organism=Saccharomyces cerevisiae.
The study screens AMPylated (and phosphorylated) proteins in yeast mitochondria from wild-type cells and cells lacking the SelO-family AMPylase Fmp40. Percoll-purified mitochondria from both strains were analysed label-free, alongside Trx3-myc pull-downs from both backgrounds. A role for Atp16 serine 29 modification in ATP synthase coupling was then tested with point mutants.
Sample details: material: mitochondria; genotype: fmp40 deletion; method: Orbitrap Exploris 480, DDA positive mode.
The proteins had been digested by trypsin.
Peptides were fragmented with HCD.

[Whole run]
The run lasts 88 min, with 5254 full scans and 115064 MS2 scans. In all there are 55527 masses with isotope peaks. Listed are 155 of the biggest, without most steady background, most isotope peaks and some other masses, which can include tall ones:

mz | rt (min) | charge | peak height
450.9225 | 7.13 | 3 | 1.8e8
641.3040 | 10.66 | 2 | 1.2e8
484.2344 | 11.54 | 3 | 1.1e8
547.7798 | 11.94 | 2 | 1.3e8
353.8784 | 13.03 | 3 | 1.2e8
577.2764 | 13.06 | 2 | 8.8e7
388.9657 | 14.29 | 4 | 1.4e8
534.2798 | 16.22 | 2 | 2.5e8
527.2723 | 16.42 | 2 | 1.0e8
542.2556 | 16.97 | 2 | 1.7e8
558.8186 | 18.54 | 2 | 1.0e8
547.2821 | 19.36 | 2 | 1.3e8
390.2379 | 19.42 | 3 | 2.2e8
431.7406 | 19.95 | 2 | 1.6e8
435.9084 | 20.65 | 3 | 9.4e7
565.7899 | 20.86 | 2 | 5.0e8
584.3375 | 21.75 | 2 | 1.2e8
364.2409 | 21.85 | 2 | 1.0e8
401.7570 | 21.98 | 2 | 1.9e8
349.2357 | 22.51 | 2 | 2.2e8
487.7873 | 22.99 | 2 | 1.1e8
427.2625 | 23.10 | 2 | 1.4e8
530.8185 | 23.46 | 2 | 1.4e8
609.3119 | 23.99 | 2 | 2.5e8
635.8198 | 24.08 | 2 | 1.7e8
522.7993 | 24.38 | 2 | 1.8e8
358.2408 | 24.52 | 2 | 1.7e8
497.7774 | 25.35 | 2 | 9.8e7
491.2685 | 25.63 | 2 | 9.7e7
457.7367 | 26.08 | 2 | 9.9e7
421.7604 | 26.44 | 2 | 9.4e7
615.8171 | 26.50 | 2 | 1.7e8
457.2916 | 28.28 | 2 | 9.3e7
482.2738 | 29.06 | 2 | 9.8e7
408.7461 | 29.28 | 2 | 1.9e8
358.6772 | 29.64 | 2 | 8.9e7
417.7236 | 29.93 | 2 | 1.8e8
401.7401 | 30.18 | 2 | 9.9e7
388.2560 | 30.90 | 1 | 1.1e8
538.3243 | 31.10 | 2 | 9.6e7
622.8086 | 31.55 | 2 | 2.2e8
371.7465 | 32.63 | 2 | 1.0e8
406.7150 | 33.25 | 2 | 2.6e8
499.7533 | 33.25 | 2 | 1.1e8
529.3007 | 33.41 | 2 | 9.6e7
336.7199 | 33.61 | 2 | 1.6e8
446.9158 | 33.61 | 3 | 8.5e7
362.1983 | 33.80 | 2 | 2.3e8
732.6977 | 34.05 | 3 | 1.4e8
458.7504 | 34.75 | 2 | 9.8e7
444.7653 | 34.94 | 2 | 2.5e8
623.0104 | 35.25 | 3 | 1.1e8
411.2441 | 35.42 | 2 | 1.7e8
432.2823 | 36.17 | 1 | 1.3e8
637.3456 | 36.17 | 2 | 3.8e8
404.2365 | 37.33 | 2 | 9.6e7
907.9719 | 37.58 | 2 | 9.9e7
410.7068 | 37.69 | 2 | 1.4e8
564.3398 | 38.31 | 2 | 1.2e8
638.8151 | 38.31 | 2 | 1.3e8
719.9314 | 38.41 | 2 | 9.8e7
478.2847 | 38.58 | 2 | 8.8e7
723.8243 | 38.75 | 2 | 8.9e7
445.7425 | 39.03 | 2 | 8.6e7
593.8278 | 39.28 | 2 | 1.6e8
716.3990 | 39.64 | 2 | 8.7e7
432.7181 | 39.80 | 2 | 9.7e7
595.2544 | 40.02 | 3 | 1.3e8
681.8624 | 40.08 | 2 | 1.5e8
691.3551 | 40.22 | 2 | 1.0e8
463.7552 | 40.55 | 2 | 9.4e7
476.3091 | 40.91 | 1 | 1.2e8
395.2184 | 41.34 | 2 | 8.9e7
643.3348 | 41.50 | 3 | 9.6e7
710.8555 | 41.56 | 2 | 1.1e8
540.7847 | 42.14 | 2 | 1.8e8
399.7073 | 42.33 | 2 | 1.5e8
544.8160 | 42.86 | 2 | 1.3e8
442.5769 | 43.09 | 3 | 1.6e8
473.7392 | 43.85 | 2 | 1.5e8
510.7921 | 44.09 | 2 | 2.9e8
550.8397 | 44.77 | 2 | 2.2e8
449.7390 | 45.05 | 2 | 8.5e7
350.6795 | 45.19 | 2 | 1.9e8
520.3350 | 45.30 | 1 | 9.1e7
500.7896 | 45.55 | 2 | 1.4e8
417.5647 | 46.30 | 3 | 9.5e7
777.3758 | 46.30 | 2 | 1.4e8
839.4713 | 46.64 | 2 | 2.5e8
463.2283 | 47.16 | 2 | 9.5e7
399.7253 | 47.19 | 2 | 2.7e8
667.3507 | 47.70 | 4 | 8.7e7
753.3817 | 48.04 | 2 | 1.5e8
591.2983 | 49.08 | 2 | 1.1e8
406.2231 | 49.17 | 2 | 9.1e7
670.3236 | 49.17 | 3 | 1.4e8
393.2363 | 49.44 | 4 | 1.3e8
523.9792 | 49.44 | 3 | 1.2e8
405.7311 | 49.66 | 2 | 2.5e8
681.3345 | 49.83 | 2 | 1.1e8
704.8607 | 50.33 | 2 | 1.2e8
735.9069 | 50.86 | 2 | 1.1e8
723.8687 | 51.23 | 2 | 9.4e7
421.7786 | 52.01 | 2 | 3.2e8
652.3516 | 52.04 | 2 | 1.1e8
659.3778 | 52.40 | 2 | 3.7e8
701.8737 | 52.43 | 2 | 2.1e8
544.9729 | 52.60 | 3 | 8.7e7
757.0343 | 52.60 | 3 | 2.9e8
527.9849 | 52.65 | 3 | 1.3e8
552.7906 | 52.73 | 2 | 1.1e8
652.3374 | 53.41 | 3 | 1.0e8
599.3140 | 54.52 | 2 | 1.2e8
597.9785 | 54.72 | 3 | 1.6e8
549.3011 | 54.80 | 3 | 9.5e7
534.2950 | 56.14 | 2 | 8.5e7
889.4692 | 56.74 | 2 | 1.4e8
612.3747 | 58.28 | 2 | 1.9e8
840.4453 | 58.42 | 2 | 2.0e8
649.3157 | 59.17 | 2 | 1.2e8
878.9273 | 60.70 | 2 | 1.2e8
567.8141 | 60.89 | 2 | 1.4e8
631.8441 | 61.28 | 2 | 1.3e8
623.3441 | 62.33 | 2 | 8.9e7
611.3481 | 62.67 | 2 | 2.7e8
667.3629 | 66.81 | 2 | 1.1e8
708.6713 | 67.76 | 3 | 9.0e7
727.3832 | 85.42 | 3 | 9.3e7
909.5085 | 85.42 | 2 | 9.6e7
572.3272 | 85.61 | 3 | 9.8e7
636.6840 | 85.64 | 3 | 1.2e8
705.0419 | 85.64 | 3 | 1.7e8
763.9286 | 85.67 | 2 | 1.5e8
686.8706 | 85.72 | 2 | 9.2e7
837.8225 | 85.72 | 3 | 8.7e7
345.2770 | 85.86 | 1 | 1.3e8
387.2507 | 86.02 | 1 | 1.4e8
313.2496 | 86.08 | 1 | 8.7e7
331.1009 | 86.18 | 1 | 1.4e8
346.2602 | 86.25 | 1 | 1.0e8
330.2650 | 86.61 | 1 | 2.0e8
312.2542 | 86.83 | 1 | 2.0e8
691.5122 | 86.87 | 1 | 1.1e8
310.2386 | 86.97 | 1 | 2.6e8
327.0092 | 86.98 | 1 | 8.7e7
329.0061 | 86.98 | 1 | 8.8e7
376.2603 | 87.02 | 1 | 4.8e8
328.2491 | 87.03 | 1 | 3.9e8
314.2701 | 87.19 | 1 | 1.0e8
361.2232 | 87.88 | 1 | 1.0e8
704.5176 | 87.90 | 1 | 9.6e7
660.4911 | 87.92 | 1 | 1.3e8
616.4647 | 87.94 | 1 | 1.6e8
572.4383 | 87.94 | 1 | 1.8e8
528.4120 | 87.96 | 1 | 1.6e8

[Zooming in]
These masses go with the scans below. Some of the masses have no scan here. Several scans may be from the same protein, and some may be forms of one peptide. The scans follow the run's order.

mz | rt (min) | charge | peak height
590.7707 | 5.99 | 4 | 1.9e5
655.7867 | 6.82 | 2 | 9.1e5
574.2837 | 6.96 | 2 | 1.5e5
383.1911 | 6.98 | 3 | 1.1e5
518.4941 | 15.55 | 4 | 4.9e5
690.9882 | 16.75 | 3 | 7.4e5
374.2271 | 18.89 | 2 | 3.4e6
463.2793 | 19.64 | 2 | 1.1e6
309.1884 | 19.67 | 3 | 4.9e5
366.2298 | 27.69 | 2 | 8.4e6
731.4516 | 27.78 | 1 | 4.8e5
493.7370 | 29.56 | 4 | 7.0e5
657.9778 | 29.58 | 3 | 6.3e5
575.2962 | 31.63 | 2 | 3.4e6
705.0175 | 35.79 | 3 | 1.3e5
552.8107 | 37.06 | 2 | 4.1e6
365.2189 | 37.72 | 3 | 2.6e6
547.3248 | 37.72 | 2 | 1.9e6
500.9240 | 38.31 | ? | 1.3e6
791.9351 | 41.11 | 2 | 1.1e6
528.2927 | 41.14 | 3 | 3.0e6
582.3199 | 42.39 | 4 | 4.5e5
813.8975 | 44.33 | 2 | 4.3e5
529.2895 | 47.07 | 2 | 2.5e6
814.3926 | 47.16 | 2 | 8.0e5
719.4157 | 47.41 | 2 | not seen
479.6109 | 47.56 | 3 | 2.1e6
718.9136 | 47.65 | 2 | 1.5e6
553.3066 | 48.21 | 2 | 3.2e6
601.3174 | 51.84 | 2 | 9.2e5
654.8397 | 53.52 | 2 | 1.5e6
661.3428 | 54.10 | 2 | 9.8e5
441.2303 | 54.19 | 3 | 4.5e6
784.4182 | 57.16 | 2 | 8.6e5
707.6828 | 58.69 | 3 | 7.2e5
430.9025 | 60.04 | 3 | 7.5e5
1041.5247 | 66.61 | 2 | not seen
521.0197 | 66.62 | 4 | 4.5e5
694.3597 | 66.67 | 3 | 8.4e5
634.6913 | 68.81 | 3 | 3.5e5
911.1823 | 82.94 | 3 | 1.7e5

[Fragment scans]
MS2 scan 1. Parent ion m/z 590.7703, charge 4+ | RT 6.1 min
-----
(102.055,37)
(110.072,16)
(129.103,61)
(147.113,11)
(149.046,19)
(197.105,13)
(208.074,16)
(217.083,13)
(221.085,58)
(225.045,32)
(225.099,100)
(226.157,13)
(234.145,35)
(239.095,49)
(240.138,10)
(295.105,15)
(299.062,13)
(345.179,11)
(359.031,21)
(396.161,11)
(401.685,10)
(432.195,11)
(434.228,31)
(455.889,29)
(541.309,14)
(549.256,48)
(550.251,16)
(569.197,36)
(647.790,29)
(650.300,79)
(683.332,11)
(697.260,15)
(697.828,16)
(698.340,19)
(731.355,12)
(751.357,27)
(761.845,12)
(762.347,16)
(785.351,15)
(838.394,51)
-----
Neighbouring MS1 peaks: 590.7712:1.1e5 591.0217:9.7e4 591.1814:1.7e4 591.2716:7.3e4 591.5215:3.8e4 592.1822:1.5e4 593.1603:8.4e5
Sequence: SHNDN(+0.98)QKPKEDVESTTDAESK (moderate) / SHN(+0.98)DNQKPKEDVESTTDAESK (very low)
Source protein: Large ribosomal subunit protein uL10m (MRPL11, P36521)
Identified fragments for the first candidate: 147.113 [y1]; 234.145 [y2]; 434.228 [y4]; 549.256 [y5]; 650.300 [y6]; 751.357 [y7]; 838.394 [y8]; 225.099 [b2]; 569.197 [b5]; 697.260 [b6]; 647.790 [b11++]; 432.195 [b11+++]; 761.845 [b13++]; 129.103 [y1-H2O]; 345.179 [y3-H2O]; 197.105 [a2]; 217.083 [internal ES]; 226.157 [internal KP]; 698.340 [internal PKEDVE]; 102.055 [immonium E]; 110.072 [immonium H]; 762.347 [b13++ iso1]

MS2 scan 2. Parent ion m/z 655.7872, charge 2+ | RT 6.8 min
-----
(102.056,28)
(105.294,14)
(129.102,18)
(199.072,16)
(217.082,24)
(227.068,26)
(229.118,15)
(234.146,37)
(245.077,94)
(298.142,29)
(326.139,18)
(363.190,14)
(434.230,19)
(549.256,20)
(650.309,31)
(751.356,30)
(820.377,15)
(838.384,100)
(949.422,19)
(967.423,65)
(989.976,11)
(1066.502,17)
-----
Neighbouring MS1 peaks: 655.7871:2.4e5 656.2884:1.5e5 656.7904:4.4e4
Sequence: EDVESTTDAESK (very high)
Source protein: Large ribosomal subunit protein uL10m (MRPL11, P36521)
Identified fragments: 234.146 [y2]; 363.190 [y3]; 434.230 [y4]; 549.256 [y5]; 650.309 [y6]; 751.356 [y7]; 838.384 [y8]; 967.423 [y9]; 1066.502 [y10]; 245.077 [b2]; 820.377 [y8-H2O]; 949.422 [y9-H2O]; 227.068 [b2-H2O]; 326.139 [b3-H2O]; 102.056 [a1]; 217.082 [a2]; 229.118 [internal VE]

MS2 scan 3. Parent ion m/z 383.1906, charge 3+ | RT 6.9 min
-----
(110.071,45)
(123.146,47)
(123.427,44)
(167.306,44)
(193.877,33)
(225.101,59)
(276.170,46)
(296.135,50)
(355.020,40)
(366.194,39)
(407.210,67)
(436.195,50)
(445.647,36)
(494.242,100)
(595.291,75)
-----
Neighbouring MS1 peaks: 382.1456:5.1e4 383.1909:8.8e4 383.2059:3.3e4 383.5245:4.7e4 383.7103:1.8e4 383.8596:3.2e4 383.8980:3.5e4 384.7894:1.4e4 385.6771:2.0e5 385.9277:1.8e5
Sequence: SHASAVTSMTR (very high)
Source protein: DNA-directed RNA polymerase, mitochondrial (RPO41, P13433)
Identified fragments: 276.170 [y2]; 407.210 [y3]; 494.242 [y4]; 595.291 [y5]; 225.101 [b2]; 296.135 [b3]; 436.195 [b5-H2O]; 110.071 [immonium H]

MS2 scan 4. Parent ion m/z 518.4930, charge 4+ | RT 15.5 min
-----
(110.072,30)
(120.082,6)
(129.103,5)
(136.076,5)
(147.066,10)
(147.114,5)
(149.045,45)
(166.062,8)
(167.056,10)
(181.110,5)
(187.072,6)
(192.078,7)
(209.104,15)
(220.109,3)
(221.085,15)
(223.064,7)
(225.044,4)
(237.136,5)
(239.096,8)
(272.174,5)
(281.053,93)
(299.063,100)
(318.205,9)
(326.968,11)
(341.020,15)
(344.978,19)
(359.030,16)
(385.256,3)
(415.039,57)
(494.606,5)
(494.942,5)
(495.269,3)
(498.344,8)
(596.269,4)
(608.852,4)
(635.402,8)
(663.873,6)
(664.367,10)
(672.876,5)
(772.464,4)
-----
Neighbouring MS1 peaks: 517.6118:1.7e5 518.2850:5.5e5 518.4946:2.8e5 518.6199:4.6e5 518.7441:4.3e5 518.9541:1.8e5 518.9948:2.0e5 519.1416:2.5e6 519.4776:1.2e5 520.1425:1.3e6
Sequence: unknown

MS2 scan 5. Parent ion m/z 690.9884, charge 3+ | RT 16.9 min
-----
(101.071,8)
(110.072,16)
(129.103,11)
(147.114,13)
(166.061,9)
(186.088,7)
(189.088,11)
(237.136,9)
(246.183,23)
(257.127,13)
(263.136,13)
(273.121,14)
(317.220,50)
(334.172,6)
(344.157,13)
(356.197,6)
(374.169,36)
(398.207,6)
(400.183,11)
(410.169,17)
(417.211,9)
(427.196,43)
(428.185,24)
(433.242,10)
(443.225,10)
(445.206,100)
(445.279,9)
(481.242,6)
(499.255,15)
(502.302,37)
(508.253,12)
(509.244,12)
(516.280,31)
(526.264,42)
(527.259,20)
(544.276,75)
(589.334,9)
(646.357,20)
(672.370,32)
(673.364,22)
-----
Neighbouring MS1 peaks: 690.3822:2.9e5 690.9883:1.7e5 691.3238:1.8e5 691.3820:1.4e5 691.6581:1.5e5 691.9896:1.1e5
Sequence: unassigned

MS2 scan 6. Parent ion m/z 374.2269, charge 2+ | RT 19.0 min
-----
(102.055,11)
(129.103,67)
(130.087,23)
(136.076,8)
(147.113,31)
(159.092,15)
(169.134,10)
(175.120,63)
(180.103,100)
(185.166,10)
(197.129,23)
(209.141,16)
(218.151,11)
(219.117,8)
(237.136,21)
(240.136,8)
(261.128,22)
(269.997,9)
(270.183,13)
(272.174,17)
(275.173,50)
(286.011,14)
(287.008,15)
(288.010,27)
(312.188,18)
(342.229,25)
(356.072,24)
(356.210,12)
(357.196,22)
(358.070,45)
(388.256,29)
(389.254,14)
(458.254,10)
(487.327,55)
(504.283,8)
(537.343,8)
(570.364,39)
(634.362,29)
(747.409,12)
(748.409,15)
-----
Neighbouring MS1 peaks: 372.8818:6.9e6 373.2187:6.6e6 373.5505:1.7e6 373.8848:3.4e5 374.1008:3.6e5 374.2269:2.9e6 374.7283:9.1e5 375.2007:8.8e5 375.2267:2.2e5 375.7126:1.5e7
Sequence: LM(+15.99)VIGAK (very high)
Source protein: Large ribosomal subunit protein uL10m (MRPL11, P36521)
Identified fragments: 147.113 [y1]; 218.151 [y2]; 275.173 [y3]; 388.256 [y4]; 487.327 [y5]; 634.362 [y6]; 261.128 [b2]; 129.103 [y1-H2O]; 130.087 [y1-NH3]; 570.364 [y6-CH4SO]; 197.129 [b2-CH4SO]; 537.343 [b6-CH4SO]; 342.229 [parent-CH4SO++]; 270.183 [internal VIG]

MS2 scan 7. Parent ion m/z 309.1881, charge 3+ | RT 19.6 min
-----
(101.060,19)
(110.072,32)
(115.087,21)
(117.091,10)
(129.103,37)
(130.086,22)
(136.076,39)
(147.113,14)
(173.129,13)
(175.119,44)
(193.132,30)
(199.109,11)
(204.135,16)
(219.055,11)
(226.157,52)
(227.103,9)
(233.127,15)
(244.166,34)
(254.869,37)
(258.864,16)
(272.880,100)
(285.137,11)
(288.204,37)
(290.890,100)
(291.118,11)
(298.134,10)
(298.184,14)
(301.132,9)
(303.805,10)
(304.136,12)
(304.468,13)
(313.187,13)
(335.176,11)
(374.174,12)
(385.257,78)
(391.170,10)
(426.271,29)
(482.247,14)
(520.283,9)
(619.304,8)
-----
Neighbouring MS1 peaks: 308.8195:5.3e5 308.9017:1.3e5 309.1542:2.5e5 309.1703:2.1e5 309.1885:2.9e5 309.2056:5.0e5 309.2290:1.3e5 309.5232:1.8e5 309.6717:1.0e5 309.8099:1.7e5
Sequence: KPSLDPLR (very high)
Source protein: DNA-directed RNA polymerase, mitochondrial (RPO41, P13433)
Identified fragments: 175.119 [y1]; 288.204 [y2]; 385.257 [y3]; 193.132 [y3++]; 226.157 [b2]; 313.187 [b3]; 426.271 [b4]; 298.184 [y5-H2O++]

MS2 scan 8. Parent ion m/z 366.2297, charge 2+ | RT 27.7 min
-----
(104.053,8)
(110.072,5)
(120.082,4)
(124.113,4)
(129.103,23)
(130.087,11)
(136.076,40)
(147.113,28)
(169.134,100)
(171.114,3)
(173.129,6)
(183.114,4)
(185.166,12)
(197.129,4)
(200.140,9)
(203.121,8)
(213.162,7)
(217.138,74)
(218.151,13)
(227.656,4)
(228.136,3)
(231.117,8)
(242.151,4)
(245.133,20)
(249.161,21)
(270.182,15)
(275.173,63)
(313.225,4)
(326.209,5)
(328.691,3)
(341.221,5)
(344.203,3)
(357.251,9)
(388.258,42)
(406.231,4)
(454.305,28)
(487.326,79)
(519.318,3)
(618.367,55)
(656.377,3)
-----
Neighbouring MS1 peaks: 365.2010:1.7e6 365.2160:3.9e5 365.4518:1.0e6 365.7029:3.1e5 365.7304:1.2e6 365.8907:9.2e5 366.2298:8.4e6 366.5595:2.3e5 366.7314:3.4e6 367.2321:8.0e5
Compared with scan 6, the neutral mass is about 15.99 Da lighter. Shared peaks include scan 6's y1, y2, y3, y4 and y5. Moved by the same mass: scan 6's b2 to 245.133, y6 to 618.367.
Sequence: LMVIGAK (very high)
Source protein: Large ribosomal subunit protein uL10m (MRPL11, P36521)
Identified fragments: 147.113 [y1]; 218.151 [y2]; 275.173 [y3]; 388.258 [y4]; 487.326 [y5]; 618.367 [y6]; 245.133 [b2]; 344.203 [b3]; 129.103 [y1-H2O]; 130.087 [y1-NH3]; 200.140 [y2-H2O]; 217.138 [a2]; 171.114 [internal IG]; 185.166 [internal VI-CO]; 203.121 [internal MV-CO]; 213.162 [internal VI]; 231.117 [internal MV]; 242.151 [internal IGA]; 270.182 [internal VIG]; 341.221 [internal VIGA]; 104.053 [immonium M]

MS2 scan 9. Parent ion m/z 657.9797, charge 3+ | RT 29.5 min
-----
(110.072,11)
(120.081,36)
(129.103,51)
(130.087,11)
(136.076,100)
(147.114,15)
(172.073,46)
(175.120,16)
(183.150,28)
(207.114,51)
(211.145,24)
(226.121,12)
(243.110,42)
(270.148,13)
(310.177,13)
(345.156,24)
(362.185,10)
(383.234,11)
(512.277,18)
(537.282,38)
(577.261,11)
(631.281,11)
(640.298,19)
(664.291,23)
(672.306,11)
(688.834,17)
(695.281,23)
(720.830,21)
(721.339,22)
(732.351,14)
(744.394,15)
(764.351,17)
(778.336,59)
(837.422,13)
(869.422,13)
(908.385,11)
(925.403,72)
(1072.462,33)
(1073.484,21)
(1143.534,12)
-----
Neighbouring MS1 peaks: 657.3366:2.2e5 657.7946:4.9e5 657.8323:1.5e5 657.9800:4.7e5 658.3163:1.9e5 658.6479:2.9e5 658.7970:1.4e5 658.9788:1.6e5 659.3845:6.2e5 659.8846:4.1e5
Sequence: AYPLSPHFNHLGNDM(+15.99)SR (high)
Source protein: DNA-directed RNA polymerase, mitochondrial (RPO41, P13433)
Identified fragments: 175.120 [y1]; 695.281 [y6]; 672.306 [y11++]; 720.830 [y12++]; 764.351 [y13++]; 869.422 [y15++]; 631.281 [y6-CH4SO]; 688.834 [y12-CH4SO++]; 732.351 [y13-CH4SO++]; 837.422 [y15-CH4SO++]; 207.114 [a2]; 110.072 [immonium H]; 120.081 [immonium F]; 136.076 [immonium Y]

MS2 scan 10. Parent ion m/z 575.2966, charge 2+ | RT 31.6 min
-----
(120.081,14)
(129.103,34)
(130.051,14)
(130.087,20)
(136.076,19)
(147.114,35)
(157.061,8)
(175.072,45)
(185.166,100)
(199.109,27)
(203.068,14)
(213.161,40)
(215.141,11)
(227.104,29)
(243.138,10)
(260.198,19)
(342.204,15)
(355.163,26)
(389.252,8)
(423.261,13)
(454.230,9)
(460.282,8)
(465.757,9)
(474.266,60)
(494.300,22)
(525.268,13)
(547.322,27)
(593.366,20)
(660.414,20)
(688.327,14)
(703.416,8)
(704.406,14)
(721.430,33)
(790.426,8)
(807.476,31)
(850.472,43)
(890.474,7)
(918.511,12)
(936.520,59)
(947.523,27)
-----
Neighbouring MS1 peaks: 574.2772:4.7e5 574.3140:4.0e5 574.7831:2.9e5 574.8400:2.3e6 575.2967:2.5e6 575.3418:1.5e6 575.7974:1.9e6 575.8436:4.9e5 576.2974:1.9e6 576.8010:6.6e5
Sequence: DSPEQVAYLK (very high)
Source protein: DNA-directed RNA polymerase, mitochondrial (RPO41, P13433)
Identified fragments: 147.114 [y1]; 260.198 [y2]; 423.261 [y3]; 494.300 [y4]; 593.366 [y5]; 721.430 [y6]; 850.472 [y7]; 947.523 [y8]; 474.266 [y8++]; 203.068 [b2]; 129.103 [y1-H2O]; 130.087 [y1-NH3]; 704.406 [y6-NH3]; 465.757 [y8-NH3++]; 175.072 [a2]; 199.109 [internal PE-CO]; 227.104 [internal PE]; 355.163 [internal PEQ]; 454.230 [internal PEQV]; 525.268 [internal PEQVA]; 136.076 [immonium Y]

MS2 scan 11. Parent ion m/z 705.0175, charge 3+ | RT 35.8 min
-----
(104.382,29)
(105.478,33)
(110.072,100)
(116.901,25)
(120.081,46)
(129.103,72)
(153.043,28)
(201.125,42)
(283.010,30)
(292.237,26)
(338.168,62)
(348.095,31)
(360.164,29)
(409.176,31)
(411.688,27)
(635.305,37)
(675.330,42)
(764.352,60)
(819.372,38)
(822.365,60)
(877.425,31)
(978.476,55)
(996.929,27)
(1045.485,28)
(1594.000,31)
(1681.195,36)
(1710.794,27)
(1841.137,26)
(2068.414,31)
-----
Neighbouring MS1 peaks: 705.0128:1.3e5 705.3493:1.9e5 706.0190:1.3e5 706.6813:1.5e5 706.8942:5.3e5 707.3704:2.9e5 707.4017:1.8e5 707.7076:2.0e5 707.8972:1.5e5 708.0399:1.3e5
Sequence: RGISNM(+15.99)M(+15.99)LSLTIENSEGTK (high)
Source protein: Proline dehydrogenase, mitochondrial (PUT1, P09368)
Identified fragments: 635.305 [y6]; 764.352 [y7]; 877.425 [y8]; 978.476 [y9]; 675.330 [b6]; 338.168 [b6++]; 822.365 [b7]; 411.688 [b7++]; 129.103 [y1-H2O]

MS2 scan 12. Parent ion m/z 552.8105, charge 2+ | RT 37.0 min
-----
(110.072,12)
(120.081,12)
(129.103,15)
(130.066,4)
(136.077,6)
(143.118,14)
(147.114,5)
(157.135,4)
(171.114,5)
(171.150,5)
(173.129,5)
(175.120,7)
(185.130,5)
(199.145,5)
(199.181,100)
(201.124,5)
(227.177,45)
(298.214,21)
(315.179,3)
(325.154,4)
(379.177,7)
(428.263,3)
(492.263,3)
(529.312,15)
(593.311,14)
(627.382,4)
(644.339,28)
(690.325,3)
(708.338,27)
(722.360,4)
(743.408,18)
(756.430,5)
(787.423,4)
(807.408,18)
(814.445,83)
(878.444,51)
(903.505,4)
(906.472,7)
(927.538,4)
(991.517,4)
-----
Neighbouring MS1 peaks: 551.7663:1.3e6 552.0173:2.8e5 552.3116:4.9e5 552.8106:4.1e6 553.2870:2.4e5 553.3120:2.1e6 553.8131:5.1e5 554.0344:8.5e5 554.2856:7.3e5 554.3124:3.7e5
Sequence: LIAVDTIGM(+15.99)R (very high)
Source protein: DNA-directed RNA polymerase, mitochondrial (RPO41, P13433)
Identified fragments: 175.120 [y1]; 379.177 [y3]; 492.263 [y4]; 593.311 [y5]; 708.338 [y6]; 807.408 [y7]; 878.444 [y8]; 227.177 [b2]; 298.214 [b3]; 315.179 [y3-CH4SO]; 428.263 [y4-CH4SO]; 529.312 [y5-CH4SO]; 644.339 [y6-CH4SO]; 690.325 [y6-H2O]; 743.408 [y7-CH4SO]; 814.445 [y8-CH4SO]; 199.181 [a2]; 143.118 [internal AV-CO]; 157.135 [internal IA-CO]; 171.114 [internal AV]; 185.130 [internal IA]

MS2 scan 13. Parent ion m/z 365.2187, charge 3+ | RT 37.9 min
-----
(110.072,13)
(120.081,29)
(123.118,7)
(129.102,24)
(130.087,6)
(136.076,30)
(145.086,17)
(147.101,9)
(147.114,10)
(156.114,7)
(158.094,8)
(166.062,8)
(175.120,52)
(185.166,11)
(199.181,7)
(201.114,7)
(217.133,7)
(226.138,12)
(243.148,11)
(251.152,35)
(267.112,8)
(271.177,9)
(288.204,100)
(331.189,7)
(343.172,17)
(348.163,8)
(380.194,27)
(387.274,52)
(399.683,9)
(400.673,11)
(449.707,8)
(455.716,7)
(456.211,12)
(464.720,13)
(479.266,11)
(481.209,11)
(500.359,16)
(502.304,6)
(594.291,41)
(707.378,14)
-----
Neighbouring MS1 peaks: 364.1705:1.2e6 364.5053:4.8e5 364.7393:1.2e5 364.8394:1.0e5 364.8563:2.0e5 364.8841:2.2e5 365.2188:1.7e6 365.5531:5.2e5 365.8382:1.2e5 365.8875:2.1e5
Sequence: LHEVDLVLR (very high)
Source protein: DNA-directed RNA polymerase, mitochondrial (RPO41, P13433)
Identified fragments: 175.120 [y1]; 288.204 [y2]; 387.274 [y3]; 500.359 [y4]; 251.152 [b2]; 380.194 [b3]; 479.266 [b4]; 594.291 [b5]; 707.378 [b6]; 158.094 [y1-NH3]; 271.177 [y2-NH3]; 267.112 [internal HE]; 481.209 [internal HEVD]; 110.072 [immonium H]

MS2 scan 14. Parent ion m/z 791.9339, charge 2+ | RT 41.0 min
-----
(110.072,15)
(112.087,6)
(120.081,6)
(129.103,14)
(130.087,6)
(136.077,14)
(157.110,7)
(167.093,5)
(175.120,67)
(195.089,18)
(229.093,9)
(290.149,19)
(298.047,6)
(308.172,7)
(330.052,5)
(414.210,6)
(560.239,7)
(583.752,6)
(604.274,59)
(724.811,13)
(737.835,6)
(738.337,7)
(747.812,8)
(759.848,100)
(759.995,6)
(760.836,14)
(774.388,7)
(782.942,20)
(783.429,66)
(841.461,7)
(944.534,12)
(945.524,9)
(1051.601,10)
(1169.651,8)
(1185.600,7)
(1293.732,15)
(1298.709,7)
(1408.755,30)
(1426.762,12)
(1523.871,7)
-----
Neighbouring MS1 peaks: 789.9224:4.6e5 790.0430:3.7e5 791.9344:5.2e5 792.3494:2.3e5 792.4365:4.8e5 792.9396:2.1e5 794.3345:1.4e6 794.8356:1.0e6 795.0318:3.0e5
Sequence: RQELLNSPLIEDR (very high)
Source protein: DNA-directed RNA polymerase, mitochondrial (RPO41, P13433)
Identified fragments: 175.120 [y1]; 290.149 [y2]; 1169.651 [y10]; 1298.709 [y11]; 1426.762 [y12]; 414.210 [b3]; 841.461 [b7]; 1051.601 [b9]; 1293.732 [b11]; 1408.755 [b12]; 157.110 [y1-H2O]; 782.942 [parent-H2O++]; 783.429 [parent-NH3++]; 112.087 [immonium R-NH3]

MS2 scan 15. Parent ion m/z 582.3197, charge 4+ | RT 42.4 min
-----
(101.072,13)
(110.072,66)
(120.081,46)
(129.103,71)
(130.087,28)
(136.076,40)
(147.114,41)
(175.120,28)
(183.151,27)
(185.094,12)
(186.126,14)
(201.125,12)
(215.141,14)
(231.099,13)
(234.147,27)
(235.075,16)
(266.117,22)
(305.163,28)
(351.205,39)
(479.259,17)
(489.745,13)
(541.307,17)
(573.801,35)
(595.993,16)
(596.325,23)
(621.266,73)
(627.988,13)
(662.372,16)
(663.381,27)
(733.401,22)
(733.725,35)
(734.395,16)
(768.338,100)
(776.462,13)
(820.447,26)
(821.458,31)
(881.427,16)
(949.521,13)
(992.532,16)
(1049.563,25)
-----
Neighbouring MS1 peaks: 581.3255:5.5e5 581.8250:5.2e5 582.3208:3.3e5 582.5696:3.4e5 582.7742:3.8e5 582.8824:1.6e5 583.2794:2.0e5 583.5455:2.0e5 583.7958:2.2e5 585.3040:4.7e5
Sequence: KPSLDPLREVSFHGSTEVLSK (high)
Source protein: DNA-directed RNA polymerase, mitochondrial (RPO41, P13433)
Identified fragments: 147.114 [y1]; 234.147 [y2]; 820.447 [y8]; 479.259 [y9++]; 595.993 [y16+++]; 733.401 [y20+++]; 541.307 [b5]; 129.103 [y1-H2O]; 130.087 [y1-NH3]; 215.141 [y4-NH3++]; 110.072 [immonium H]; 120.081 [immonium F]; 596.325 [y16+++ iso1]

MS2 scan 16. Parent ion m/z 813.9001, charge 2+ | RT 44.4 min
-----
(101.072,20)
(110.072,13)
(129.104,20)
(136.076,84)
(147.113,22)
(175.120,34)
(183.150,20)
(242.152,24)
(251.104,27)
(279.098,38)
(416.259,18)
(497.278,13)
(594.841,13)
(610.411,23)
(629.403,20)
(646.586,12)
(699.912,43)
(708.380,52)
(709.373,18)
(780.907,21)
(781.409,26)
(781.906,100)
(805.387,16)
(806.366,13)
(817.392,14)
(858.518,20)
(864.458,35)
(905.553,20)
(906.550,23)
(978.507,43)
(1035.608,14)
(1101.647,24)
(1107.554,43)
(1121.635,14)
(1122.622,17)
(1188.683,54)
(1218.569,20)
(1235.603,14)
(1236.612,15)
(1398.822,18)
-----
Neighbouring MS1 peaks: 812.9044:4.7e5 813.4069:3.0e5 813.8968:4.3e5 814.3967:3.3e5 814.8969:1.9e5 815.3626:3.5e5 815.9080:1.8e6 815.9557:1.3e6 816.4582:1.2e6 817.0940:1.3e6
Sequence: YDLQENGVYELQR (high)
Source protein: Proline dehydrogenase, mitochondrial (PUT1, P09368)
Identified fragments: 175.120 [y1]; 416.259 [y3]; 708.380 [y5]; 864.458 [y7]; 978.507 [y8]; 1107.554 [y9]; 1235.603 [y10]; 279.098 [b2]; 1218.569 [y10-NH3]; 251.104 [a2]; 805.387 [parent-NH3++]; 101.072 [immonium Q]; 136.076 [immonium Y]; 1236.612 [y10 iso1]

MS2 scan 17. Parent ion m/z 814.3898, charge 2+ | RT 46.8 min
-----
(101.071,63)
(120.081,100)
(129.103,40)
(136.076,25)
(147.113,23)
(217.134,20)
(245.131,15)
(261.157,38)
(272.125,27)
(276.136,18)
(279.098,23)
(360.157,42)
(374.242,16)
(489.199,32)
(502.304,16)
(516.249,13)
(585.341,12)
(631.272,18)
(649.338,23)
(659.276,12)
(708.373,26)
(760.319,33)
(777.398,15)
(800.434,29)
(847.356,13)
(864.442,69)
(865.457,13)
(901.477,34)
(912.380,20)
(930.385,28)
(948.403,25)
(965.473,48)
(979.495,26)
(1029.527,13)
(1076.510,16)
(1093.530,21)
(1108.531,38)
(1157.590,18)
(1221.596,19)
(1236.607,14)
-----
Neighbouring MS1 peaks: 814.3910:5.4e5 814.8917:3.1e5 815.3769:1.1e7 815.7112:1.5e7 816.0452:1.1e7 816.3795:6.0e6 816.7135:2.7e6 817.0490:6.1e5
Sequence: YDLQEN(+0.98)GVYELQR (low)
Source protein: Proline dehydrogenase, mitochondrial (PUT1, P09368), if the peptide is right
Identified fragments: 708.373 [y5]; 864.442 [y7]; 979.495 [y8]; 1108.531 [y9]; 1236.607 [y10]; 279.098 [b2]; 631.272 [b5-H2O]; 272.125 [internal N(+0.98)GV]; 101.071 [immonium Q]; 136.076 [immonium Y]

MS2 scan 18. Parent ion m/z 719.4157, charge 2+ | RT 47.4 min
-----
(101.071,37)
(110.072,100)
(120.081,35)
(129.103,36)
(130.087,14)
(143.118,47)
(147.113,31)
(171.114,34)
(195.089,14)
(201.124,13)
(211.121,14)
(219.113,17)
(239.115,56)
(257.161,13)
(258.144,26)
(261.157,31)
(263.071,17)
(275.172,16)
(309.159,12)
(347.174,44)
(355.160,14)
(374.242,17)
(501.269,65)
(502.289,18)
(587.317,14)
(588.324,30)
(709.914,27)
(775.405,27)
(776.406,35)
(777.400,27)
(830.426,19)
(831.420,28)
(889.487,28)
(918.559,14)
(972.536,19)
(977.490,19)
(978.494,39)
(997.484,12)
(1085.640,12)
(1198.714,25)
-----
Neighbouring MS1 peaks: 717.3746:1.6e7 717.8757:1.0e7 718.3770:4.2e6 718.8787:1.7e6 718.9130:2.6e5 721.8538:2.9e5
Sequence: HTLLGLSLTPEQK selected as M+1 (very high)
Source protein: DNA-directed RNA polymerase, mitochondrial (RPO41, P13433)
Identified fragments: 147.113 [y1]; 275.172 [y2]; 501.269 [y4]; 972.536 [y9]; 1198.714 [y11]; 239.115 [b2]; 129.103 [y1-H2O]; 130.087 [y1-NH3]; 257.161 [y2-H2O]; 258.144 [y2-NH3]; 211.121 [a2]; 355.160 [internal PEQ]; 101.071 [immonium Q]; 110.072 [immonium H]

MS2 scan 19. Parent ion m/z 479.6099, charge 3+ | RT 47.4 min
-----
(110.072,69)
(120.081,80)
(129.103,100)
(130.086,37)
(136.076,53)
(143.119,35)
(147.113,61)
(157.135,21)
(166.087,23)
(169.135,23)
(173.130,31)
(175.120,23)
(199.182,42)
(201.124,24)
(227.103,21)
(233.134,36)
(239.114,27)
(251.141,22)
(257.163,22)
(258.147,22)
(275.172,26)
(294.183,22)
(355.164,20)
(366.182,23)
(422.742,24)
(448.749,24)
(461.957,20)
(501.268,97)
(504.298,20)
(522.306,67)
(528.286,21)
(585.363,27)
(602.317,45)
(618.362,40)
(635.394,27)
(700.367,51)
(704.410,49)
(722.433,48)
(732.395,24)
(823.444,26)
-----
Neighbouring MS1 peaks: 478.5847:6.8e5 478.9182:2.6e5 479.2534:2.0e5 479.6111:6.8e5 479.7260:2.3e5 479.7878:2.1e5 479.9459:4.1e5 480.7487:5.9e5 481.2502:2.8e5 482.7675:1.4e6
Sequence: HTLLGLSLTPEQK (very high)
Source protein: DNA-directed RNA polymerase, mitochondrial (RPO41, P13433)
Identified fragments: 147.113 [y1]; 275.172 [y2]; 501.268 [y4]; 251.141 [y4++]; 602.317 [y5]; 239.114 [b2]; 522.306 [b5]; 635.394 [b6]; 722.433 [b7]; 129.103 [y1-H2O]; 130.086 [y1-NH3]; 257.163 [y2-H2O]; 258.147 [y2-NH3]; 504.298 [b5-H2O]; 704.410 [b7-H2O]; 173.130 [internal LS-CO]; 201.124 [internal LS]; 227.103 [internal PE]; 355.164 [internal PEQ]; 110.072 [immonium H]

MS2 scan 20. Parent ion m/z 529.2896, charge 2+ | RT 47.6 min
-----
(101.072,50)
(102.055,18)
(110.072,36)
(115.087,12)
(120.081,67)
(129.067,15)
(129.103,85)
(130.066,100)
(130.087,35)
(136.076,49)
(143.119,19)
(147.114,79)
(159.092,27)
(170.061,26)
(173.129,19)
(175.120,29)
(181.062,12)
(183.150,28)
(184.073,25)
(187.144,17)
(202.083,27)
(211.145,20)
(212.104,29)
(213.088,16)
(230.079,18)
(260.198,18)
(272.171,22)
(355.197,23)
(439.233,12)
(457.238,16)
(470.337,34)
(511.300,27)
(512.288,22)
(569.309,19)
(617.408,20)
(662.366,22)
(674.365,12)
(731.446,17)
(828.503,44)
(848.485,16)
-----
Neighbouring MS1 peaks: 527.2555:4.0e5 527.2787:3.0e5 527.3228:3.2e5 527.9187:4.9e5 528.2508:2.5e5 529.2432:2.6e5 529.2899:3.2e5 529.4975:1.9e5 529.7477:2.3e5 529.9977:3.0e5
Sequence: NDPNFPILK (very high)
Source protein: DNA-directed RNA polymerase, mitochondrial (RPO41, P13433)
Identified fragments: 147.114 [y1]; 260.198 [y2]; 470.337 [y4]; 617.408 [y5]; 731.446 [y6]; 828.503 [y7]; 230.079 [b2]; 129.103 [y1-H2O]; 130.087 [y1-NH3]; 202.083 [a2]; 569.309 [internal PNFPI]; 120.081 [immonium F]

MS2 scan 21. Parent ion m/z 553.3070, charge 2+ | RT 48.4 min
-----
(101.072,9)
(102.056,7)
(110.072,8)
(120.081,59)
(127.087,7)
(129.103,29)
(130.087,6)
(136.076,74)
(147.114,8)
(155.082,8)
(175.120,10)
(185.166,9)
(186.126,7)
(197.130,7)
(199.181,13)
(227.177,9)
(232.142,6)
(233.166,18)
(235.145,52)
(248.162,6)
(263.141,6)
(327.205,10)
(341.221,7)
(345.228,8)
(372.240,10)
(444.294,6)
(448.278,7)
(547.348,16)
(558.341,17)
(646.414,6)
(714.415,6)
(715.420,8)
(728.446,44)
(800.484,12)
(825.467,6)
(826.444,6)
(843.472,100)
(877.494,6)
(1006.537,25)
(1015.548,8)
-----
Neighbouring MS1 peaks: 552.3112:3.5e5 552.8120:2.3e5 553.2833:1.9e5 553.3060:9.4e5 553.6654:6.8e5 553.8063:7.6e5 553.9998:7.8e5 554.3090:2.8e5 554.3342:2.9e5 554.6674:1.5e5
Sequence: VYDGLNVLGR (very high)
Source protein: DNA-directed RNA polymerase, mitochondrial (RPO41, P13433)
Identified fragments: 175.120 [y1]; 232.142 [y2]; 345.228 [y3]; 444.294 [y4]; 558.341 [y5]; 728.446 [y7]; 843.472 [y8]; 1006.537 [y9]; 263.141 [b2]; 825.467 [y8-H2O]; 826.444 [y8-NH3]; 235.145 [a2]; 327.205 [internal LNV]; 136.076 [immonium Y]

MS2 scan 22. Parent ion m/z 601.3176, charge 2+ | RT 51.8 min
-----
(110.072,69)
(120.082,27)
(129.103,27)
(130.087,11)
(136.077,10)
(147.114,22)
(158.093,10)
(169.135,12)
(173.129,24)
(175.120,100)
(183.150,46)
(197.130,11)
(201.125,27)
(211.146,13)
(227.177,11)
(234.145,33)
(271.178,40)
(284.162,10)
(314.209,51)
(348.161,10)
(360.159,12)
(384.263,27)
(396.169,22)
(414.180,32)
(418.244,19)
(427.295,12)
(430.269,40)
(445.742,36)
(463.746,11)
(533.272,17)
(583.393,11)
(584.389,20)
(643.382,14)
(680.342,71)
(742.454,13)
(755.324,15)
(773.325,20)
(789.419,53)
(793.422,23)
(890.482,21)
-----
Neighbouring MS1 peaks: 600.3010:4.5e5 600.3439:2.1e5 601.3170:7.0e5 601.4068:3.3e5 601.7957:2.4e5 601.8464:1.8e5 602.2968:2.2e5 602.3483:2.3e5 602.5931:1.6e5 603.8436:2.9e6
Sequence: (-17.03)-QLSPIFDDRK (very high)
Source protein: DNA-directed RNA polymerase, mitochondrial (RPO41, P13433)
Identified fragments: 147.114 [y1]; 418.244 [y3]; 533.272 [y4]; 680.342 [y5]; 793.422 [y6]; 890.482 [y7]; 445.742 [y7++]; 129.103 [y1-H2O]; 130.087 [y1-NH3]; 197.130 [a2]; 284.162 [a3]; 120.082 [immonium F]

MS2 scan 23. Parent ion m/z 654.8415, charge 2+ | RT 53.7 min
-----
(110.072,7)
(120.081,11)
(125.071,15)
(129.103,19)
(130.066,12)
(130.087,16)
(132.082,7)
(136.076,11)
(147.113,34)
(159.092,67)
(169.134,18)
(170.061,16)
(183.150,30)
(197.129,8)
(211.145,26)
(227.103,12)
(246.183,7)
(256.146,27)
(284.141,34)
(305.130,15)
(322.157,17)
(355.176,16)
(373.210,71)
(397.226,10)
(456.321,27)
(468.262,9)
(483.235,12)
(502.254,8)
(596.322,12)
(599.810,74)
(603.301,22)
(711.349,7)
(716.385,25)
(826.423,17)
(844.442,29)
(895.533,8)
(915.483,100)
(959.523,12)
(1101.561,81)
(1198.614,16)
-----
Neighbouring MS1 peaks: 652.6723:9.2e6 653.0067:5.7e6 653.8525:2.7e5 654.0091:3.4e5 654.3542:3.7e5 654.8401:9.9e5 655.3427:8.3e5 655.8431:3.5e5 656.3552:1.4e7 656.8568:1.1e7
Sequence: WYNEM(+15.99)LPLVK (high)
Source protein: DNA-directed RNA polymerase, mitochondrial (RPO41, P13433)
Identified fragments: 147.113 [y1]; 246.183 [y2]; 456.321 [y4]; 959.523 [y8]; 129.103 [y1-H2O]; 130.087 [y1-NH3]; 322.157 [a2]; 136.076 [immonium Y]; 159.092 [immonium W]

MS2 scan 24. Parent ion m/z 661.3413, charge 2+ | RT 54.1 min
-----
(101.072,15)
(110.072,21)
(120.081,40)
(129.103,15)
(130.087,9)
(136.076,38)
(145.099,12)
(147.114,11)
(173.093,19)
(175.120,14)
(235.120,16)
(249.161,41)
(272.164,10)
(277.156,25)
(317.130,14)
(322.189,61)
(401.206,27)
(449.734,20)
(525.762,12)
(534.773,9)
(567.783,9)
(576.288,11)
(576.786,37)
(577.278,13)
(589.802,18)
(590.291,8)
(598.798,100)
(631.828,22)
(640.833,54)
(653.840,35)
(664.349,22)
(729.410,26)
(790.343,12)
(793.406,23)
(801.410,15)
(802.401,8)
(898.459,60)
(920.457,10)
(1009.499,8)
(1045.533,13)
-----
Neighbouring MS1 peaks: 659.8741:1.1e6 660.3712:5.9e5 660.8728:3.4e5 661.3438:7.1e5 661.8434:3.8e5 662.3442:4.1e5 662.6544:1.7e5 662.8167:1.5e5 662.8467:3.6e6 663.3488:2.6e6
Sequence: LYFPHNLDFR (very high)
Source protein: DNA-directed RNA polymerase, mitochondrial (RPO41, P13433)
Identified fragments: 175.120 [y1]; 322.189 [y2]; 664.349 [y5]; 801.410 [y6]; 401.206 [y6++]; 898.459 [y7]; 449.734 [y7++]; 1045.533 [y8]; 277.156 [b2]; 249.161 [a2]; 235.120 [internal PH]; 577.278 [internal PHNLD]; 110.072 [immonium H]; 120.081 [immonium F]; 136.076 [immonium Y]

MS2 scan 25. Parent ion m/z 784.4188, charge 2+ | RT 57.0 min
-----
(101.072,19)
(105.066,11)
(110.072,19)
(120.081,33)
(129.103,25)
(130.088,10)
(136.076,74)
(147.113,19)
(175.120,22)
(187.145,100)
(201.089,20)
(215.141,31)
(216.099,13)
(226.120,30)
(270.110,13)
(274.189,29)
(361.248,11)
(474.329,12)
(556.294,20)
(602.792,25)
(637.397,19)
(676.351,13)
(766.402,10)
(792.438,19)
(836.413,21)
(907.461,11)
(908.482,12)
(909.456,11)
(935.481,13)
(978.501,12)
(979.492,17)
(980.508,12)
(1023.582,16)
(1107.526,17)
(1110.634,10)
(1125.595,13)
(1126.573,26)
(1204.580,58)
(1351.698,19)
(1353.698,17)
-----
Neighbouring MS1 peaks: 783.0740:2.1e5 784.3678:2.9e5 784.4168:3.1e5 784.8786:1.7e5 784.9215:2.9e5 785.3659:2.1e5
Sequence: TLENSSN(+0.98)ALYLTLK (moderate)
Source protein: Large ribosomal subunit protein uL10m (MRPL11, P36521), if the peptide is right
Identified fragments: 147.113 [y1]; 361.248 [y3]; 474.329 [y4]; 637.397 [y5]; 1023.582 [y9]; 1353.698 [y12]; 215.141 [b2]; 129.103 [y1-H2O]; 130.088 [y1-NH3]; 187.145 [a2]; 136.076 [immonium Y]

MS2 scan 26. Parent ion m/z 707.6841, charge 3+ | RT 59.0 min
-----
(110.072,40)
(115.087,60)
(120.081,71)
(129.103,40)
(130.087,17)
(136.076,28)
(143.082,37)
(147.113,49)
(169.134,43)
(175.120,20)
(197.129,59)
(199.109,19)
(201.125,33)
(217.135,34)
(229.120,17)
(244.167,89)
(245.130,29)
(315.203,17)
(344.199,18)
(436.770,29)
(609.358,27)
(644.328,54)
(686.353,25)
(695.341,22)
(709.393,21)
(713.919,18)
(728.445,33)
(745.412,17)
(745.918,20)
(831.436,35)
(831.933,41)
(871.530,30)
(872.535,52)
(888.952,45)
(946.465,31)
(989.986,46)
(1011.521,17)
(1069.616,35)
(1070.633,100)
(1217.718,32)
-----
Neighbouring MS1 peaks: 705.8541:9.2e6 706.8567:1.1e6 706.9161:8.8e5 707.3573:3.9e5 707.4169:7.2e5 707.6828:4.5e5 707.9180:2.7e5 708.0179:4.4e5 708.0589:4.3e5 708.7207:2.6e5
Sequence: AASDN(+0.98)GDIDRVYDGLNVLGR (high)
Source protein: DNA-directed RNA polymerase, mitochondrial (RPO41, P13433)
Identified fragments: 175.120 [y1]; 728.445 [y7]; 745.412 [y13++]; 831.436 [y15++]; 888.952 [y16++]; 946.465 [y17++]; 989.986 [y18++]; 143.082 [b2]; 115.087 [a2]; 136.076 [immonium Y]; 745.918 [y13++ iso1]; 831.933 [y15++ iso1]

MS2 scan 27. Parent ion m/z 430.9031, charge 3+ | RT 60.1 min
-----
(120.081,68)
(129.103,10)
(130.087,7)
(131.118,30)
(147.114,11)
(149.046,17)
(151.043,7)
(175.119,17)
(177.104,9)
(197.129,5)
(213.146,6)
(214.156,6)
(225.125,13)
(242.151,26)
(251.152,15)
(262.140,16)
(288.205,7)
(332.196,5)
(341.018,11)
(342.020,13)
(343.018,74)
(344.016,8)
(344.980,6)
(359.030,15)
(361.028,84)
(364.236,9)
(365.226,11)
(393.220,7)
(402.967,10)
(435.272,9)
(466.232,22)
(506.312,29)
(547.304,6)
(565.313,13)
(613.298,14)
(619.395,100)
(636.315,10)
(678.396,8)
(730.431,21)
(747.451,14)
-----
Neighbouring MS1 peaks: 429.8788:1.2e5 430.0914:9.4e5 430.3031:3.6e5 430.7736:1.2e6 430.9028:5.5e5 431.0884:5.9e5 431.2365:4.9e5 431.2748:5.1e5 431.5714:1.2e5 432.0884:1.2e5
Sequence: IHLSNLFGFDK (very high)
Source protein: DNA-directed RNA polymerase, mitochondrial (RPO41, P13433)
Identified fragments: 147.114 [y1]; 262.140 [y2]; 466.232 [y4]; 613.298 [y5]; 251.152 [b2]; 364.236 [b3]; 565.313 [b5]; 678.396 [b6]; 129.103 [y1-H2O]; 130.087 [y1-NH3]; 547.304 [b5-H2O]; 120.081 [immonium F]

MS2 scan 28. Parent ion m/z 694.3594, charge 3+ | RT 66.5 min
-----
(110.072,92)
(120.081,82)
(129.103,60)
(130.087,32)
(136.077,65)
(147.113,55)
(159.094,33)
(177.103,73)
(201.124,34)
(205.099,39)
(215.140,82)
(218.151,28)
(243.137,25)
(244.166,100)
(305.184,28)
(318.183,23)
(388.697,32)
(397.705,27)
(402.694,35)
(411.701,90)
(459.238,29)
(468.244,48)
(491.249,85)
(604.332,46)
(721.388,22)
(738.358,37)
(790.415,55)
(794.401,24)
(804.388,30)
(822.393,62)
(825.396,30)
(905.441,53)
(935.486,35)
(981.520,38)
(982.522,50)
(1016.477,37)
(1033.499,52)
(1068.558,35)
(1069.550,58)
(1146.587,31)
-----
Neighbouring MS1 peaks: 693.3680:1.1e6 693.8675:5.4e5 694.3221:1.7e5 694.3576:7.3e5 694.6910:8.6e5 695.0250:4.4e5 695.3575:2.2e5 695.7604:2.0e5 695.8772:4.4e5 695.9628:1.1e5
Sequence: ELFHSAHLIQDWLGESAK (very high)
Source protein: DNA-directed RNA polymerase, mitochondrial (RPO41, P13433)
Identified fragments: 147.113 [y1]; 218.151 [y2]; 305.184 [y3]; 491.249 [y5]; 604.332 [y6]; 790.415 [y7]; 905.441 [y8]; 1033.499 [y9]; 1146.587 [y10]; 243.137 [b2]; 822.393 [b7]; 411.701 [b7++]; 935.486 [b8]; 468.244 [b8++]; 129.103 [y1-H2O]; 130.087 [y1-NH3]; 201.124 [y2-NH3]; 1016.477 [y9-NH3]; 804.388 [b7-H2O]; 402.694 [b7-H2O++]; 459.238 [b8-H2O++]; 215.140 [a2]; 794.401 [a7]; 110.072 [immonium H]; 120.081 [immonium F]; 159.094 [immonium W]

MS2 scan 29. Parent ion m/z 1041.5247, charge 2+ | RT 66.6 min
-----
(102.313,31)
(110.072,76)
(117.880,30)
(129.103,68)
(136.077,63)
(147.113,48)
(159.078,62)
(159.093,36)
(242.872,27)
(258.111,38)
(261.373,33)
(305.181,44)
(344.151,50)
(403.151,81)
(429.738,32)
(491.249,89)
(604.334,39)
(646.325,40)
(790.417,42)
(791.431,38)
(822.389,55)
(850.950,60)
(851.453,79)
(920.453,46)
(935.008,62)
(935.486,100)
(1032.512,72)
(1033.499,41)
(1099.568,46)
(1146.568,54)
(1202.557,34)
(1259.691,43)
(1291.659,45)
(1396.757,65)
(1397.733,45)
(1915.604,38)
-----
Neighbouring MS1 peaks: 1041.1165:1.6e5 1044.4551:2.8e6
Sequence: ELFHSAHLIQDWLGESAK selected as M+1 (high)
Source protein: DNA-directed RNA polymerase, mitochondrial (RPO41, P13433)
Identified fragments: 147.113 [y1]; 305.181 [y3]; 491.249 [y5]; 604.334 [y6]; 790.417 [y7]; 1033.499 [y9]; 1146.568 [y10]; 822.389 [b7]; 935.486 [b8]; 1291.659 [b11]; 646.325 [b11++]; 129.103 [y1-H2O]; 1032.512 [parent-NH3++]; 159.078 [internal SA]; 110.072 [immonium H]; 159.093 [immonium W]

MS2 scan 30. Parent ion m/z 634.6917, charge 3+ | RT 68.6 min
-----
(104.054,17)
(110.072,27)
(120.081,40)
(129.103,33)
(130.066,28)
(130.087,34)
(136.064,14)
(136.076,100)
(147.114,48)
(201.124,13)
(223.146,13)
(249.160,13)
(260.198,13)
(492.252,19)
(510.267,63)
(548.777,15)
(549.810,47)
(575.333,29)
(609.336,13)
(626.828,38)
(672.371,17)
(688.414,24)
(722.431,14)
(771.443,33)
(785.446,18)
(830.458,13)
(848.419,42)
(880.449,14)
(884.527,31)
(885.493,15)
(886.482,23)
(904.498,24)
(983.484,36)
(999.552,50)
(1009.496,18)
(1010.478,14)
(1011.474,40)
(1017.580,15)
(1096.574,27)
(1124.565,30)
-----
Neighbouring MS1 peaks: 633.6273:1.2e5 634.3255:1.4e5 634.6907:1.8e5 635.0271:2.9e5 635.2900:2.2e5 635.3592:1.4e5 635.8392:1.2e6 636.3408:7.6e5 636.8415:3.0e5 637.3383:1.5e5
Sequence: RAFSILESLYLVPEHK (very high)
Source protein: DNA-directed RNA polymerase, mitochondrial (RPO41, P13433)
Identified fragments: 147.114 [y1]; 510.267 [y4]; 609.336 [y5]; 722.431 [y6]; 885.493 [y7]; 575.333 [b5]; 688.414 [b6]; 904.498 [b8]; 1017.580 [b9]; 129.103 [y1-H2O]; 130.087 [y1-NH3]; 492.252 [y4-H2O]; 886.482 [b8-H2O]; 999.552 [b9-H2O]; 201.124 [internal SI]; 110.072 [immonium H]; 120.081 [immonium F]; 136.076 [immonium Y]

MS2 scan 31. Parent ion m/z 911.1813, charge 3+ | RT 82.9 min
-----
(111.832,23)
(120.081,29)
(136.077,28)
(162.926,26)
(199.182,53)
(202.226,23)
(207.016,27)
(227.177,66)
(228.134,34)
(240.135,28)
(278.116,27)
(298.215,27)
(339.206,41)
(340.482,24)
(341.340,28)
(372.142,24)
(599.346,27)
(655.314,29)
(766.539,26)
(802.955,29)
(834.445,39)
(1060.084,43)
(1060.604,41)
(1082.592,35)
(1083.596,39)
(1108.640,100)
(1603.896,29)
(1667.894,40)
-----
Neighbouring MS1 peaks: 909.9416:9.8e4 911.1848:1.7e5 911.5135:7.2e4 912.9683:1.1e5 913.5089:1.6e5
Sequence: LIASVQPQLLPM(+15.99)LVEPKPWVNWR selected as M+1 (low)
Source protein: DNA-directed RNA polymerase, mitochondrial (RPO41, P13433), if the peptide is right
Identified fragments: 1082.592 [y8]; 1667.894 [y13]; 834.445 [y13++]; 1060.084 [y17++]; 227.177 [b2]; 298.215 [b3]; 199.182 [a2]; 339.206 [internal PQL]; 1083.596 [y8 iso1]

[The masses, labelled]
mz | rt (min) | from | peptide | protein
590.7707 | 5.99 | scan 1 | SHNDN(+0.98)QKPKEDVESTTDAESK (site uncertain) | MRPL11
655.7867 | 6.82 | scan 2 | EDVESTTDAESK | MRPL11
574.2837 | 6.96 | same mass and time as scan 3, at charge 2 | SHASAVTSMTR | RPO41
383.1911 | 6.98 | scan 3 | SHASAVTSMTR | RPO41
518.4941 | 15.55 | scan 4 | no label | -
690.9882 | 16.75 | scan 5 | no label | -
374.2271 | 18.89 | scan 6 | LM(+15.99)VIGAK | MRPL11
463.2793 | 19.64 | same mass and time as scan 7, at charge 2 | KPSLDPLR | RPO41
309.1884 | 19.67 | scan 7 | KPSLDPLR | RPO41
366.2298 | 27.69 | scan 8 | LMVIGAK | MRPL11
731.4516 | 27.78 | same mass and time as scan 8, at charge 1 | LMVIGAK | MRPL11
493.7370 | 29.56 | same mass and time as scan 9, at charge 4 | AYPLSPHFNHLGNDM(+15.99)SR | RPO41
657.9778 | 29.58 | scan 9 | AYPLSPHFNHLGNDM(+15.99)SR | RPO41
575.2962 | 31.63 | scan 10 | DSPEQVAYLK | RPO41
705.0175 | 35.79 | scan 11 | RGISNM(+15.99)M(+15.99)LSLTIENSEGTK | PUT1
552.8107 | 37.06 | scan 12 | LIAVDTIGM(+15.99)R | RPO41
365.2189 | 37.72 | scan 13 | LHEVDLVLR | RPO41
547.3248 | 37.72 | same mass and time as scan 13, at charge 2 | LHEVDLVLR | RPO41
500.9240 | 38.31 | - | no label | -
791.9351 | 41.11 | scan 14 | RQELLNSPLIEDR | RPO41
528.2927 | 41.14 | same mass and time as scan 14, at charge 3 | RQELLNSPLIEDR | RPO41
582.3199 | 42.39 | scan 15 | KPSLDPLREVSFHGSTEVLSK | RPO41
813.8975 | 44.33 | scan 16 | YDLQENGVYELQR | PUT1
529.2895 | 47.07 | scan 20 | NDPNFPILK | RPO41
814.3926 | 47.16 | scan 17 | YDLQEN(+0.98)GVYELQR (only a guess) | PUT1, if the peptide is right
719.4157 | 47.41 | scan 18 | HTLLGLSLTPEQK selected as M+1 | RPO41
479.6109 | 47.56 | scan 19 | HTLLGLSLTPEQK | RPO41
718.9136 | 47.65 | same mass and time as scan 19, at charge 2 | HTLLGLSLTPEQK | RPO41
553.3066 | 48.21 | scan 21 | VYDGLNVLGR | RPO41
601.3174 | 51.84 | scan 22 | (-17.03)-QLSPIFDDRK | RPO41
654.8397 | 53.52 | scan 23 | WYNEM(+15.99)LPLVK | RPO41
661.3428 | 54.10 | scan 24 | LYFPHNLDFR | RPO41
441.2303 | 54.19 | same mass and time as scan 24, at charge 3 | LYFPHNLDFR | RPO41
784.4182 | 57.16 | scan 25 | TLENSSN(+0.98)ALYLTLK (uncertain) | MRPL11, if the peptide is right
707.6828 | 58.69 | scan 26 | AASDN(+0.98)GDIDRVYDGLNVLGR | RPO41
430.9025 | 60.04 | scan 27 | IHLSNLFGFDK | RPO41
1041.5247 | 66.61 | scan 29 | ELFHSAHLIQDWLGESAK selected as M+1 | RPO41
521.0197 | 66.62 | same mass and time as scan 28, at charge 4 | ELFHSAHLIQDWLGESAK | RPO41
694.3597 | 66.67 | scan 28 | ELFHSAHLIQDWLGESAK | RPO41
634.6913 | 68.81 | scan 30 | RAFSILESLYLVPEHK | RPO41
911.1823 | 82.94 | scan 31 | LIASVQPQLLPM(+15.99)LVEPKPWVNWR selected as M+1 (uncertain) | RPO41, if the peptide is right

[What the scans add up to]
- Scans 1, 2, 6 and 8: 3 peptides of Large ribosomal subunit protein uL10m (MRPL11, P36521). These scans cover residues 164-170 and 226-246 of its 249 residues. Scan 25 may belong here too.
- Scans 3, 7, 9, 10, 12, 13, 14, 15, 18, 19, 20, 21, 22, 23, 24, 26, 27, 28, 29 and 30: 18 peptides of DNA-directed RNA polymerase, mitochondrial (RPO41, P13433). These scans cover residues 97-107, 129-144, 161-169, 307-327, 332-341, 345-357, 457-466, 702-731, 818-827, 830-846, 867-877, 1036-1045, 1064-1081, 1212-1220 and 1275-1287 of its 1351 residues. Scan 31 may belong here too.
- Scans 11 and 16: 2 peptides of Proline dehydrogenase, mitochondrial (PUT1, P09368). These scans cover residues 131-149 and 261-273 of its 476 residues. Scan 17 may belong here too.